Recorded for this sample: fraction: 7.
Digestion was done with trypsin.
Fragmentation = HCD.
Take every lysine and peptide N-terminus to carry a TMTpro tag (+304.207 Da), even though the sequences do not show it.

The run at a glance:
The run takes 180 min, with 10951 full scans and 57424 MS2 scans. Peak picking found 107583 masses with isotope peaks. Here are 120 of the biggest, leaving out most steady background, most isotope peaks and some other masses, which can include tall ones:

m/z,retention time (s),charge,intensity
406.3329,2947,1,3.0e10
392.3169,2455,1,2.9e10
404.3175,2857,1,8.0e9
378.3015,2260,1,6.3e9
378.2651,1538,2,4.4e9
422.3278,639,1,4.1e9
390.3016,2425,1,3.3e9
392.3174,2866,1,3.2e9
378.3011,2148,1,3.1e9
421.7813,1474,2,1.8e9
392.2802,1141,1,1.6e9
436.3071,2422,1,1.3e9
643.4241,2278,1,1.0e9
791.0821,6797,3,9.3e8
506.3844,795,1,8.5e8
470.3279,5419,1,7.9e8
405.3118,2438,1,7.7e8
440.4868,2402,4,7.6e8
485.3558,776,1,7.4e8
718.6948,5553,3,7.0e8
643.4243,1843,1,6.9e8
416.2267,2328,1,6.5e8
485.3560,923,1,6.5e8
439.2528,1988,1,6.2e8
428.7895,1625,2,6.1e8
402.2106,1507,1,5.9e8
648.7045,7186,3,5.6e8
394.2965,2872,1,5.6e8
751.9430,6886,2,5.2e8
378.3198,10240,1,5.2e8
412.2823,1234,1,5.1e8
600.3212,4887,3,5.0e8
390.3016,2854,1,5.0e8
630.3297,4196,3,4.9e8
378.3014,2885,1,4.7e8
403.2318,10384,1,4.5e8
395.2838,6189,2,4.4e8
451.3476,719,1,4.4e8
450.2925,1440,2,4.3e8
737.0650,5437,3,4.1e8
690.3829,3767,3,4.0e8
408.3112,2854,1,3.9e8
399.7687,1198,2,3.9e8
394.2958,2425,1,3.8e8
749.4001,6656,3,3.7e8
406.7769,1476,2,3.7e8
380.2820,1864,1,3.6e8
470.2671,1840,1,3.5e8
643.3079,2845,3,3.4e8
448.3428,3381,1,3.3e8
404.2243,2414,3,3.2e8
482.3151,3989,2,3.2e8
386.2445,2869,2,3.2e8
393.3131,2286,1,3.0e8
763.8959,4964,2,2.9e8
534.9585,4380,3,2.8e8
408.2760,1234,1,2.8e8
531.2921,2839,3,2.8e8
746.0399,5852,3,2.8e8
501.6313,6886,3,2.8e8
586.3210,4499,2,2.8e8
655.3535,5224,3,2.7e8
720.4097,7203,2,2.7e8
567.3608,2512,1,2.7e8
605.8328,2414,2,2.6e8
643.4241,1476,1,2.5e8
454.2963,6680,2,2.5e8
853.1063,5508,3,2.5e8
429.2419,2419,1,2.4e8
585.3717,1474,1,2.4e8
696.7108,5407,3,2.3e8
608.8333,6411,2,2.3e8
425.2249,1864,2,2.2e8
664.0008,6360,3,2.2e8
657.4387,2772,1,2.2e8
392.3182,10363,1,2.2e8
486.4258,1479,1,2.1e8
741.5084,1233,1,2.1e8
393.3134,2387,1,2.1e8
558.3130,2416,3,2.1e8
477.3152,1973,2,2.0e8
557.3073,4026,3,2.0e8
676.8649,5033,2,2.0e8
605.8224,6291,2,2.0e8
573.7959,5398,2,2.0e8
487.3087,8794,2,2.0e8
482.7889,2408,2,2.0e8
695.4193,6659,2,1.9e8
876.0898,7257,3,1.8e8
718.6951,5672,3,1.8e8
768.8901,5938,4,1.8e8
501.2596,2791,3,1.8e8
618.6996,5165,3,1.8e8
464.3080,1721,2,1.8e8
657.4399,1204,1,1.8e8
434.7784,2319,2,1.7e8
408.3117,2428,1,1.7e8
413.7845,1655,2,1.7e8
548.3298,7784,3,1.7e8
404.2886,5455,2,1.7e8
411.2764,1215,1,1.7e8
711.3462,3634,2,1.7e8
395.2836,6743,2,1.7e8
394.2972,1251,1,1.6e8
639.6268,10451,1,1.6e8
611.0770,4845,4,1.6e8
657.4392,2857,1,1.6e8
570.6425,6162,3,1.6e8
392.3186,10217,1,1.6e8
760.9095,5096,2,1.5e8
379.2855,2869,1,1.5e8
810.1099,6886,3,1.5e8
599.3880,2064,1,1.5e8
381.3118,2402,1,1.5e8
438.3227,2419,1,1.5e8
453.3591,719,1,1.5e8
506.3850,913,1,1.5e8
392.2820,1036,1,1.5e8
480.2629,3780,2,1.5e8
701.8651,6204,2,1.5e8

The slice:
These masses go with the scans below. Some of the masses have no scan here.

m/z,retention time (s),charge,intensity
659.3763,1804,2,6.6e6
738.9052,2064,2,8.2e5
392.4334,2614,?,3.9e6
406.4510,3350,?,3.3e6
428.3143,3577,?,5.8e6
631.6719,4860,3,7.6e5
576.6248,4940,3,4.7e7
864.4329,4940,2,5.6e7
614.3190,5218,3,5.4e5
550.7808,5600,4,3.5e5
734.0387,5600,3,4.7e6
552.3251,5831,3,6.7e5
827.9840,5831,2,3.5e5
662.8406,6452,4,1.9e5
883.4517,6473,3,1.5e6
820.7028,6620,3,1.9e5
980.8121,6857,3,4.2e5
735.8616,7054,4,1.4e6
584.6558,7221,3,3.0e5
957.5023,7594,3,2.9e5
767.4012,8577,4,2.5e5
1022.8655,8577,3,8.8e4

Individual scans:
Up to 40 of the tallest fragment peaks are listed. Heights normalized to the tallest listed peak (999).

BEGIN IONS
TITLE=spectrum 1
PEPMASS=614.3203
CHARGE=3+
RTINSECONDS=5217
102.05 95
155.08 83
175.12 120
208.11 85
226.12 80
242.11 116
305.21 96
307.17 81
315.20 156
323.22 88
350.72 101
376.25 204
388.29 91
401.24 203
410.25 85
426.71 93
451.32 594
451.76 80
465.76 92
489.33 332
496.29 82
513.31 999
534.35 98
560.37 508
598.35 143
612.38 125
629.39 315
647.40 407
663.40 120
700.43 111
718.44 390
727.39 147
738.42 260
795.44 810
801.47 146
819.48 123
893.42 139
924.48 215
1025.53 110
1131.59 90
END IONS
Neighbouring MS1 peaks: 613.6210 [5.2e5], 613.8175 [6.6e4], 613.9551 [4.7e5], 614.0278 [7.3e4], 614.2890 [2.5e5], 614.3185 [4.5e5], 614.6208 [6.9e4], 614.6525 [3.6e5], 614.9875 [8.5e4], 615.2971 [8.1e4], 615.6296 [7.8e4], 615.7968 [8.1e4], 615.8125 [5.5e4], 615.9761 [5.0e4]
ID: AIASATEGGS(+79.97)VPQIR (prob. 98%)
Annotation: 175.12 [y1], 513.31 [y4], 612.38 [y5], 893.42 [y8], 376.25 [b1], 489.33 [b2], 560.37 [b3], 647.40 [b4], 718.44 [b5], 819.48 [b6], 496.29 [y4-NH3], 738.42 [y7-H3PO4], 795.44 [y8-H3PO4], 924.48 [y9-H3PO4], 1025.53 [y10-H3PO4], 629.39 [b4-H2O], 700.43 [b5-H2O], 801.47 [b6-H2O], 1131.59 [b10-H3PO4], 226.12 [internal PQ], 102.05 [E immonium], 305.21 [cleaved tag]

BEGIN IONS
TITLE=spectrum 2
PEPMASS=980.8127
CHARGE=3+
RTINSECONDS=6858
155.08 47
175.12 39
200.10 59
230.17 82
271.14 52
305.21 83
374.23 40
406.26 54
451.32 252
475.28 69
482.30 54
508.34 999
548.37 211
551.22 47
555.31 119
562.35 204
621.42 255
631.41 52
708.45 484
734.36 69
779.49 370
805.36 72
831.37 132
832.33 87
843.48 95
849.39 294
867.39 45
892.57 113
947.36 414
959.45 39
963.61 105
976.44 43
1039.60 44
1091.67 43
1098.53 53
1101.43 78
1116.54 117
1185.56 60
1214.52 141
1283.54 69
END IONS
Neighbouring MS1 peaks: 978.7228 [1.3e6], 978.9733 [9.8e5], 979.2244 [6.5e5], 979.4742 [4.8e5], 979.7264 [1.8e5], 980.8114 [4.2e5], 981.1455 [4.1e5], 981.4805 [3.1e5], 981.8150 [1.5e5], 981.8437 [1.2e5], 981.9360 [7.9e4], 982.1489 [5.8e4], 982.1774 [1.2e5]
ID: TS(+79.97)GSDDPGLSSSTDSAQALASLGK (prob. 65%) or TSGS(+79.97)DDPGLSSSTDSAQALASLGK (prob. 30%)
Localization is not certain.
Annotation, taking the likeliest candidate: 451.32 [y1], 508.34 [y2], 621.42 [y3], 708.45 [y4], 779.49 [y5], 892.57 [y6], 963.61 [y7], 482.30 [y7++], 1091.67 [y8], 406.26 [b1], 832.33 [b5], 947.36 [b6], 1101.43 [b8], 1214.52 [b9], 475.28 [b2-H3PO4], 734.36 [b5-H3PO4], 849.39 [b6-H3PO4], 1116.54 [b9-H3PO4], 1283.54 [b10-H2O], 155.08 [internal PG], 200.10 [internal AQ], 271.14 [internal AQA], 305.21 [cleaved tag]

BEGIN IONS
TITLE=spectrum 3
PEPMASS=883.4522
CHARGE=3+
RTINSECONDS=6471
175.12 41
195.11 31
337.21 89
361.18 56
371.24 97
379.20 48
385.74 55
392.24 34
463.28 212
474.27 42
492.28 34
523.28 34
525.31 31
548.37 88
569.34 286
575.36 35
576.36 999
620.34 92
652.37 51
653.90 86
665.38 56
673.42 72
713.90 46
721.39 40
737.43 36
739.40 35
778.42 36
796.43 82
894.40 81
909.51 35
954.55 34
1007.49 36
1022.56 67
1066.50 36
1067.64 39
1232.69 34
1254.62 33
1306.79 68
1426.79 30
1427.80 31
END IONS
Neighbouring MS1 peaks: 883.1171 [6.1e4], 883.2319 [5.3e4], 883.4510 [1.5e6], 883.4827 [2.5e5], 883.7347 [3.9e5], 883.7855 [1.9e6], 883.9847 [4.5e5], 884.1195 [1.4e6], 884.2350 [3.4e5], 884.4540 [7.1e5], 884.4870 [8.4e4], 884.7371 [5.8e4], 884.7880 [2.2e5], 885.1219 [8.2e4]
ID: SALPPPSLQTSEELGST(+79.97)PTPVR (prob. 95%)
Annotation: 175.12 [y1], 371.24 [y3], 569.34 [y5], 894.40 [y8], 1007.49 [y9], 392.24 [b1], 463.28 [b2], 576.36 [b3], 673.42 [b4], 954.55 [b7], 1067.64 [b8], 652.37 [y6-H3PO4], 739.40 [y7-H3PO4], 796.43 [y8-H3PO4], 909.51 [y9-H3PO4], 1254.62 [y12-H3PO4], 548.37 [a3], 195.11 [internal PP], 379.20 [internal PPPS], 492.28 [internal PPPSL], 523.28 [internal PPSLQ], 620.34 [internal PPPSLQ]

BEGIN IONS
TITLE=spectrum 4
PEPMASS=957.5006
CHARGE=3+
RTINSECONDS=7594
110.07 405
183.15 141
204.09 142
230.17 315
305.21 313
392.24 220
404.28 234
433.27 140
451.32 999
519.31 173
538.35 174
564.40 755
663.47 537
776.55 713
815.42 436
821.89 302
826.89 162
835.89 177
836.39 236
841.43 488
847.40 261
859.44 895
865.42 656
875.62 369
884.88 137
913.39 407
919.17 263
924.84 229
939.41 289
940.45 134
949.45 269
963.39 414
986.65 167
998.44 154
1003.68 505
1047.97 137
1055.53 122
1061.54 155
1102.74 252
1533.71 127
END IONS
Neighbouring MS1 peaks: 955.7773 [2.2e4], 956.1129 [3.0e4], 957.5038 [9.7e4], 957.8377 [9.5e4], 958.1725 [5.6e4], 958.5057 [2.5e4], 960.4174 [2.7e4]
ID: STS(+79.97)TSDPVIEDDHVQVLVLK (prob. 40%) or STSTS(+79.97)DPVIEDDHVQVLVLK (prob. 20%) or ST(+79.97)STSDPVIEDDHVQVLVLK (prob. 20%) or STST(+79.97)SDPVIEDDHVQVLVLK (prob. 15%)
Localization is not certain.
Annotation, taking the likeliest candidate: 451.32 [y1], 564.40 [y2], 663.47 [y3], 776.55 [y4], 875.62 [y5], 1003.68 [y6], 1102.74 [y7], 392.24 [b1], 963.39 [b6], 884.88 [b13++], 998.44 [b15++], 1047.97 [b16++], 986.65 [y6-NH3], 865.42 [b6-H3PO4], 1061.54 [b8-H3PO4], 1533.71 [b12-H3PO4], 835.89 [b13-H3PO4++], 949.45 [b15-H3PO4++], 1055.53 [b17-H3PO4++], 924.84 [p-H3PO4+++], 110.07 [H immonium], 305.21 [cleaved tag], 836.39 [b13-H3PO4++ iso1]

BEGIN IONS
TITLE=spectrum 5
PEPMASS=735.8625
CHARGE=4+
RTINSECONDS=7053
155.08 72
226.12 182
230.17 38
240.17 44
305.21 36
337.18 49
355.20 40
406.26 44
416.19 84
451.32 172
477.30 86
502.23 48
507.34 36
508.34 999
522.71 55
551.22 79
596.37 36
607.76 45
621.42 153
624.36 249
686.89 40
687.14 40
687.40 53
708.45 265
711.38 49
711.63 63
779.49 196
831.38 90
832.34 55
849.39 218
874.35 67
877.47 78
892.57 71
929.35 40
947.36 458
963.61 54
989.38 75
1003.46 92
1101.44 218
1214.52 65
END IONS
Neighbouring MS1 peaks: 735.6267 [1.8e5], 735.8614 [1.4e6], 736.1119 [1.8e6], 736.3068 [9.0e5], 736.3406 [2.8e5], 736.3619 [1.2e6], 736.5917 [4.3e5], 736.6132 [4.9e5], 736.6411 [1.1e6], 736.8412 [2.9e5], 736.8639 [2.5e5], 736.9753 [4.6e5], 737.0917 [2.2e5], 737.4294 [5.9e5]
ID: TS(+79.97)GSDDPGLSSSTDSAQALASLGK (prob. 55%) or TSGS(+79.97)DDPGLSSSTDSAQALASLGK (prob. 40%)
Localization is not certain.
Annotation, taking the likeliest candidate: 451.32 [y1], 508.34 [y2], 621.42 [y3], 708.45 [y4], 779.49 [y5], 892.57 [y6], 963.61 [y7], 406.26 [b1], 832.34 [b5], 947.36 [b6], 1101.44 [b8], 1214.52 [b9], 849.39 [b6-H3PO4], 929.35 [b6-H2O], 1003.46 [b8-H3PO4], 155.08 [internal PG], 355.20 [internal PGLS], 305.21 [cleaved tag]

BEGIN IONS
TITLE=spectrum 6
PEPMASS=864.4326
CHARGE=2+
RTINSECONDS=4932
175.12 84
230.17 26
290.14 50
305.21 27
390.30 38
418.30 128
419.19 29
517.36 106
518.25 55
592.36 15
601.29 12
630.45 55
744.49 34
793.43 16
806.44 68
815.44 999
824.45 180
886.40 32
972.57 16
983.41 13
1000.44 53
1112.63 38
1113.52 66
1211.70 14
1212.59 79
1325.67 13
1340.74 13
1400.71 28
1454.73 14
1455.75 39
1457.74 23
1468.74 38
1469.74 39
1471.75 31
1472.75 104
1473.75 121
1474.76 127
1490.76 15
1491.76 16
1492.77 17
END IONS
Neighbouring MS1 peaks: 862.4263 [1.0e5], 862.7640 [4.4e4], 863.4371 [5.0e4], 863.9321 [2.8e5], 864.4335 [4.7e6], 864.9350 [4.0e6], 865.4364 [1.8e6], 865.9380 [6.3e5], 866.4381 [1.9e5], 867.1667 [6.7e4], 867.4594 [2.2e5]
ID: LVINGGNGT(+79.97)VEDR (prob. 95%)
Annotation: 175.12 [y1], 290.14 [y2], 419.19 [y3], 518.25 [y4], 418.30 [b1], 517.36 [b2], 630.45 [b3], 744.49 [b4], 972.57 [b7], 601.29 [y5-H3PO4], 886.40 [y9-H3PO4], 1000.44 [y10-H3PO4], 1113.52 [y11-H3PO4], 1212.59 [y12-H3PO4], 1112.63 [b9-H3PO4], 1211.70 [b10-H3PO4], 1340.74 [b11-H3PO4], 390.30 [a1], 815.44 [p-H3PO4++], 305.21 [cleaved tag]

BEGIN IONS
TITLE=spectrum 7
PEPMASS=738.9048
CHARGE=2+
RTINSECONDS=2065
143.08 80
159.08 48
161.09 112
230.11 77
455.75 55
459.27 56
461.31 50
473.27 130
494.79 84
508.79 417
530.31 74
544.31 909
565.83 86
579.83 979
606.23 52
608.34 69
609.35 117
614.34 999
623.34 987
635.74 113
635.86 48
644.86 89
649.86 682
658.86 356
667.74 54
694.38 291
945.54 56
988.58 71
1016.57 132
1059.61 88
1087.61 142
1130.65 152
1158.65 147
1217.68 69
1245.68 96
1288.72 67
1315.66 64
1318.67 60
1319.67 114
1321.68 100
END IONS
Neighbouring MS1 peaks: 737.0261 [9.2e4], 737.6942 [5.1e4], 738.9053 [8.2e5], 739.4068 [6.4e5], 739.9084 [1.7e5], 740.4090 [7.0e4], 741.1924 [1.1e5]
ID: RPAASSAAAASAAA (prob. 99%)
Annotation: 161.09 [y2], 461.31 [b1], 945.54 [b7], 473.27 [b7++], 1016.57 [b8], 508.79 [b8++], 1087.61 [b9], 544.31 [b9++], 1158.65 [b10], 579.83 [b10++], 1245.68 [b11], 623.34 [b11++], 658.86 [b12++], 694.38 [b13++], 143.08 [y2-H2O], 614.34 [b11-H2O++], 649.86 [b12-H2O++], 988.58 [a8], 1059.61 [a9], 1130.65 [a10], 1217.68 [a11], 159.08 [internal AS], 230.11 [internal AAS]

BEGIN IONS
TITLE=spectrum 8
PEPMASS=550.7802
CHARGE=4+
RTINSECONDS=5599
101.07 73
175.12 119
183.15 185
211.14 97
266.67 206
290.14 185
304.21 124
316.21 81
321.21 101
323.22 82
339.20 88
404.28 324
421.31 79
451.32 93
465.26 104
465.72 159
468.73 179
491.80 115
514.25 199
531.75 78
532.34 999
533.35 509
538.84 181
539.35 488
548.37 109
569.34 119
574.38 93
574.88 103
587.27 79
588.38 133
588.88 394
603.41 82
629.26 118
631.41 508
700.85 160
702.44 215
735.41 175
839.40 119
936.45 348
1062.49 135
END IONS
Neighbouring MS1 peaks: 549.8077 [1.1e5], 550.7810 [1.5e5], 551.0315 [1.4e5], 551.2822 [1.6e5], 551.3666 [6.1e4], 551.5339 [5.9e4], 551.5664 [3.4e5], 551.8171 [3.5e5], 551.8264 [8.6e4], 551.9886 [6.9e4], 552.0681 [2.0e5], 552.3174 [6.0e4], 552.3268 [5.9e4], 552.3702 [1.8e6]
ID: VQVAPLQGS(+79.97)PPLSHDDR (prob. 98%)
Annotation: 175.12 [y1], 290.14 [y2], 629.26 [y5], 839.40 [y7], 936.45 [y8], 468.73 [y8++], 404.28 [b1], 532.34 [b2], 631.41 [b3], 702.44 [b4], 1062.49 [y10-H3PO4], 531.75 [y10-H3PO4++], 700.85 [y13-H3PO4++], 603.41 [a3], 183.15 [internal PL-CO], 211.14 [internal PL], 339.20 [internal PLQ], 101.07 [Q immonium]

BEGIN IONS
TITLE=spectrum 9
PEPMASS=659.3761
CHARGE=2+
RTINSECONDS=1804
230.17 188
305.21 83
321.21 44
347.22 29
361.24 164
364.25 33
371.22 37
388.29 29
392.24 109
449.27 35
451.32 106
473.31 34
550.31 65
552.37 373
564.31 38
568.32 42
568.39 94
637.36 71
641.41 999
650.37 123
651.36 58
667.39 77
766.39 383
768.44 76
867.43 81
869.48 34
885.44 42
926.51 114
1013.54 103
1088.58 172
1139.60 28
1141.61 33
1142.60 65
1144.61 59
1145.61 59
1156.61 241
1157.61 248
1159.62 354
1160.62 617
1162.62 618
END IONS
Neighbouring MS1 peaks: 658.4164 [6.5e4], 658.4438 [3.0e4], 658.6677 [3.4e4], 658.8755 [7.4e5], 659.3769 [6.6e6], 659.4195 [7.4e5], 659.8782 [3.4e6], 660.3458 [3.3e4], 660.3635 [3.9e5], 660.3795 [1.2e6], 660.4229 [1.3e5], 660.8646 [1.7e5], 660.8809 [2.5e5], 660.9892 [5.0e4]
ID: SGTTDTK (prob. 99%)
Annotation: 451.32 [y1], 552.37 [y2], 667.39 [y3], 768.44 [y4], 869.48 [y5], 926.51 [y6], 392.24 [b1], 449.27 [b2], 550.31 [b3], 651.36 [b4], 766.39 [b5], 867.43 [b6], 364.25 [a1], 650.37 [p-H2O++], 305.21 [cleaved tag]

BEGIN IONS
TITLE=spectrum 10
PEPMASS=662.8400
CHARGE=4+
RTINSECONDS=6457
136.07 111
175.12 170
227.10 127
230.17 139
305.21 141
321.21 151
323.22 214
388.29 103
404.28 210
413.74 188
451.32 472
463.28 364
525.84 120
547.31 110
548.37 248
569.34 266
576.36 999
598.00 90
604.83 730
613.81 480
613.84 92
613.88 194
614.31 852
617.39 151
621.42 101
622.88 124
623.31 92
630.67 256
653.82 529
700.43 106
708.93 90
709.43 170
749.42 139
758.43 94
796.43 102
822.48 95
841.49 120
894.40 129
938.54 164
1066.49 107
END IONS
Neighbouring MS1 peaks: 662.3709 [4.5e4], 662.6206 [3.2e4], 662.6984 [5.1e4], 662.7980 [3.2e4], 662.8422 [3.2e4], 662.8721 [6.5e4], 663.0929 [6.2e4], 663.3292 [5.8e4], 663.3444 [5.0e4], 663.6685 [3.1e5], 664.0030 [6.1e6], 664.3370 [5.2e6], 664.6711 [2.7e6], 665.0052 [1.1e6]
ID: SALPPPSLQTSEELGST(+79.97)PTPVR (prob. 40%) or SALPPPSLQTSEELGS(+79.97)TPTPVR (prob. 15%)
Localization is not certain.
Annotation, taking the likeliest candidate: 175.12 [y1], 569.34 [y5], 894.40 [y8], 463.28 [b2], 576.36 [b3], 796.43 [y8-H3PO4], 548.37 [a3], 614.31 [internal PSLQTS], 305.21 [cleaved tag]

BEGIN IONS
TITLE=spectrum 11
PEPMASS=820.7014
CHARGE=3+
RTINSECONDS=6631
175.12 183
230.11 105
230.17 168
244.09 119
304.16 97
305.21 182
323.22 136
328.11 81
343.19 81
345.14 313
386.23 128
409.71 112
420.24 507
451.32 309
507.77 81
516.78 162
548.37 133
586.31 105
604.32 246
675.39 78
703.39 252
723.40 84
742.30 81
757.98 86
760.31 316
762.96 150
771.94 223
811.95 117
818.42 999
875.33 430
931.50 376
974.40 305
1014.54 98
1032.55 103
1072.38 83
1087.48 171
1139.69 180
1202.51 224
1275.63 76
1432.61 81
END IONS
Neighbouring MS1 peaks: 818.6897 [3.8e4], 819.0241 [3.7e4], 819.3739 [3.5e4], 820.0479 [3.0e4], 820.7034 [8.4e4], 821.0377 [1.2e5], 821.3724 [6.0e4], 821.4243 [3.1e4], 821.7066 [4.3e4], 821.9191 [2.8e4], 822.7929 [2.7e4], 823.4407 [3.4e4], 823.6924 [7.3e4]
ID: DPSVDITQDLVDES(+79.97)EEER (prob. 95%)
Annotation: 175.12 [y1], 304.16 [y2], 1072.38 [y8], 420.24 [b1], 604.32 [b3], 703.39 [b4], 818.42 [b5], 931.50 [b6], 1032.55 [b7], 1275.63 [b9], 760.31 [y6-H3PO4], 875.33 [y7-H3PO4], 974.40 [y8-H3PO4], 1087.48 [y9-H3PO4], 1202.51 [y10-H3PO4], 586.31 [b3-H2O], 1014.54 [b7-H2O], 675.39 [a4], 230.11 [internal TQ], 244.09 [internal QD], 343.19 [internal ITQ], 345.14 [internal TQD], 305.21 [cleaved tag]

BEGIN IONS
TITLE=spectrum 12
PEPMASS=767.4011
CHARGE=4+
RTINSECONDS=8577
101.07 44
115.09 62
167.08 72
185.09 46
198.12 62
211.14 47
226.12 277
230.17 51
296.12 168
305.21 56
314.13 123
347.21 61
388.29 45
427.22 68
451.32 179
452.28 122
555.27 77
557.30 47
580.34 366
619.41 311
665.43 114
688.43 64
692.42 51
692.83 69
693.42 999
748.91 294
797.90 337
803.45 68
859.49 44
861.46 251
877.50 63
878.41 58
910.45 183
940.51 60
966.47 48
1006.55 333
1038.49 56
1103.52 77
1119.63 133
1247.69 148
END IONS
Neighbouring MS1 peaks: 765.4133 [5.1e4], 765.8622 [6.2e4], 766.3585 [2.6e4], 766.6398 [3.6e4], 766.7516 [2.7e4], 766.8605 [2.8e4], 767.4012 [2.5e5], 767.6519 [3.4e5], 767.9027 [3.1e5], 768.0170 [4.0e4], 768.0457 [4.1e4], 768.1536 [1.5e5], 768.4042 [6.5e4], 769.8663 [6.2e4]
ID: FQLPSELQPQPLFAQHDS(+79.97)PAK (prob. 99%)
Annotation: 451.32 [y1], 619.41 [y3], 1038.49 [y6], 692.83 [y9++], 797.90 [y11++], 910.45 [y13++], 452.28 [b1], 580.34 [b2], 693.42 [b3], 877.50 [b5], 1006.55 [b6], 1119.63 [b7], 1247.69 [b8], 688.43 [y4-H3PO4], 803.45 [y5-H3PO4], 940.51 [y6-H3PO4], 748.91 [y11-H3PO4++], 861.46 [y13-H3PO4++], 859.49 [b5-H2O], 665.43 [a3], 167.08 [internal PS-H2O], 185.09 [internal PS], 198.12 [internal QP-CO], 211.14 [internal LP], 226.12 [internal QP], 296.12 [internal PSE-H2O], 314.13 [internal PSE], 427.22 [internal LPSE], 555.27 [internal PSELQ], 557.30 [internal PLFAQ], 101.07 [Q immonium], 305.21 [cleaved tag]

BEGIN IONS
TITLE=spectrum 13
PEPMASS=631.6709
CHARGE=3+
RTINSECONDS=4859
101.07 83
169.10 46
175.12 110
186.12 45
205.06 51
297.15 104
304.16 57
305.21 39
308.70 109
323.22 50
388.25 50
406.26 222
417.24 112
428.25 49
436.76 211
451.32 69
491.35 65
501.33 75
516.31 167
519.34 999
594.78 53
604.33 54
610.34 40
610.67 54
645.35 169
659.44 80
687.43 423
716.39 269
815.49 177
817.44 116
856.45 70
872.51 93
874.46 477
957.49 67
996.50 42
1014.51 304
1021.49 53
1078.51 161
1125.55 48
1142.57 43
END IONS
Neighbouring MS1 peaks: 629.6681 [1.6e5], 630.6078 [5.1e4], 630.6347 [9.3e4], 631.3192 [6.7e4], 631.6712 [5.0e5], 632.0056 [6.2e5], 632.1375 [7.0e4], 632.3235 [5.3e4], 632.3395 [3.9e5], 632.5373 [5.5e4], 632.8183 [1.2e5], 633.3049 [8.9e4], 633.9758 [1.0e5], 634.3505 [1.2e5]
ID: TLPAQGM(+15.99)GTAEVLER (prob. 99%)
Annotation: 175.12 [y1], 304.16 [y2], 417.24 [y3], 516.31 [y4], 645.35 [y5], 716.39 [y6], 817.44 [y7], 874.46 [y8], 1021.49 [y9], 1078.51 [y10], 406.26 [b1], 519.34 [b2], 687.43 [b4], 815.49 [b5], 872.51 [b6], 856.45 [y8-H2O], 957.49 [y9-CH4SO], 1014.51 [y10-CH4SO], 1142.57 [y11-CH4SO], 594.78 [y11-H2O++], 501.33 [b2-H2O], 491.35 [a2], 659.44 [a4], 610.34 [p-CH4SO+++], 169.10 [internal PA], 205.06 [internal GM(+15.99)], 297.15 [internal PAQ], 101.07 [Q immonium], 305.21 [cleaved tag], 610.67 [p-CH4SO+++ iso1]

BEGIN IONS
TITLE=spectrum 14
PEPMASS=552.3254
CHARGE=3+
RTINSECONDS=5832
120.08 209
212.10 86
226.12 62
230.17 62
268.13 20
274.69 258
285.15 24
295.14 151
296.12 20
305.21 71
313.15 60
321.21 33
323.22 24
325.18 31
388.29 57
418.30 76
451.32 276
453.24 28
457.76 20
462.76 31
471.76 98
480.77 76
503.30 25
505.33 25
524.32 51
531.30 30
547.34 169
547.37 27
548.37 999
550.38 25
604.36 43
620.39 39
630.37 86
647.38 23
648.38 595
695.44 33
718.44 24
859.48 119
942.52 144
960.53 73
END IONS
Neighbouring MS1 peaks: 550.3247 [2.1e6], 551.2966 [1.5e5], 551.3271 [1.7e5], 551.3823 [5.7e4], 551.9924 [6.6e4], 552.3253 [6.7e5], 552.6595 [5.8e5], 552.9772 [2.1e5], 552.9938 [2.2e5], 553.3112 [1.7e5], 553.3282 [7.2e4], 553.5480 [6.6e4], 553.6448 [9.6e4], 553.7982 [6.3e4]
ID: LETPNTFPK (prob. 99%)
Annotation: 451.32 [y1], 548.37 [y2], 274.69 [y2++], 695.44 [y3], 418.30 [b1], 547.34 [b2], 648.38 [b3], 859.48 [b5], 960.53 [b6], 630.37 [b3-H2O], 942.52 [b6-H2O], 620.39 [a3], 212.10 [internal PN], 295.14 [internal TPN-H2O], 313.15 [internal TPN], 120.08 [F immonium], 305.21 [cleaved tag]

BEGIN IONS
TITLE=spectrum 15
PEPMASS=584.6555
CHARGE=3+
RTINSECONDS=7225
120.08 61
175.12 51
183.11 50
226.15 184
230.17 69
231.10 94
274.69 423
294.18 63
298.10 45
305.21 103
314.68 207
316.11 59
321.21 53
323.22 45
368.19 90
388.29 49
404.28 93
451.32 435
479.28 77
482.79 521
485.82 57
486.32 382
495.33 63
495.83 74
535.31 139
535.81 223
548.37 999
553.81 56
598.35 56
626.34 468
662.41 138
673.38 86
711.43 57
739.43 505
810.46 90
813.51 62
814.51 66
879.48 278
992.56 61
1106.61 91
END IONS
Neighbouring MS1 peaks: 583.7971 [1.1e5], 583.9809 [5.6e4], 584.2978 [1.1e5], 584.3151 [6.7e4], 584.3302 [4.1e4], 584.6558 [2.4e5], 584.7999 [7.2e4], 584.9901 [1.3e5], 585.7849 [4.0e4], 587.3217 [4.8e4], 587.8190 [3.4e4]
ID: SSFLAS(+79.97)LNPK (prob. 99%)
Annotation: 451.32 [y1], 548.37 [y2], 274.69 [y2++], 662.41 [y3], 479.28 [b2], 626.34 [b3], 739.43 [b4], 810.46 [b5], 879.48 [b6-H3PO4], 992.56 [b7-H3PO4], 1106.61 [b8-H3PO4], 598.35 [a3], 711.43 [a4], 120.08 [F immonium], 305.21 [cleaved tag]

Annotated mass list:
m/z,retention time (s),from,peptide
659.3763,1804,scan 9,SGTTDTK
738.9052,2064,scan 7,RPAASSAAAASAAA
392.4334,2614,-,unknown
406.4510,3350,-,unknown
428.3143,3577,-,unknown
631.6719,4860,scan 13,TLPAQGM(+15.99)GTAEVLER
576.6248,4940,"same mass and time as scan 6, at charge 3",LVINGGNGT(+79.97)VEDR
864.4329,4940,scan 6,LVINGGNGT(+79.97)VEDR
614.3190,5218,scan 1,AIASATEGGS(+79.97)VPQIR
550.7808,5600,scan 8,VQVAPLQGS(+79.97)PPLSHDDR
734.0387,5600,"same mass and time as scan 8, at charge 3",VQVAPLQGS(+79.97)PPLSHDDR
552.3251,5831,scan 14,LETPNTFPK
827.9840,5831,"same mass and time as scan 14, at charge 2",LETPNTFPK
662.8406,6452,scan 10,SALPPPSLQTSEELGST(+79.97)PTPVR (only a guess)
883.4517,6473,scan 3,SALPPPSLQTSEELGST(+79.97)PTPVR
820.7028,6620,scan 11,DPSVDITQDLVDES(+79.97)EEER
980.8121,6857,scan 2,TS(+79.97)GSDDPGLSSSTDSAQALASLGK (site uncertain)
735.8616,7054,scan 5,TS(+79.97)GSDDPGLSSSTDSAQALASLGK (site uncertain)
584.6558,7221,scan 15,SSFLAS(+79.97)LNPK
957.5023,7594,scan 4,STS(+79.97)TSDPVIEDDHVQVLVLK (site uncertain)
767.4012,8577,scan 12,FQLPSELQPQPLFAQHDS(+79.97)PAK
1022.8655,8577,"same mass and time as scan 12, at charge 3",FQLPSELQPQPLFAQHDS(+79.97)PAK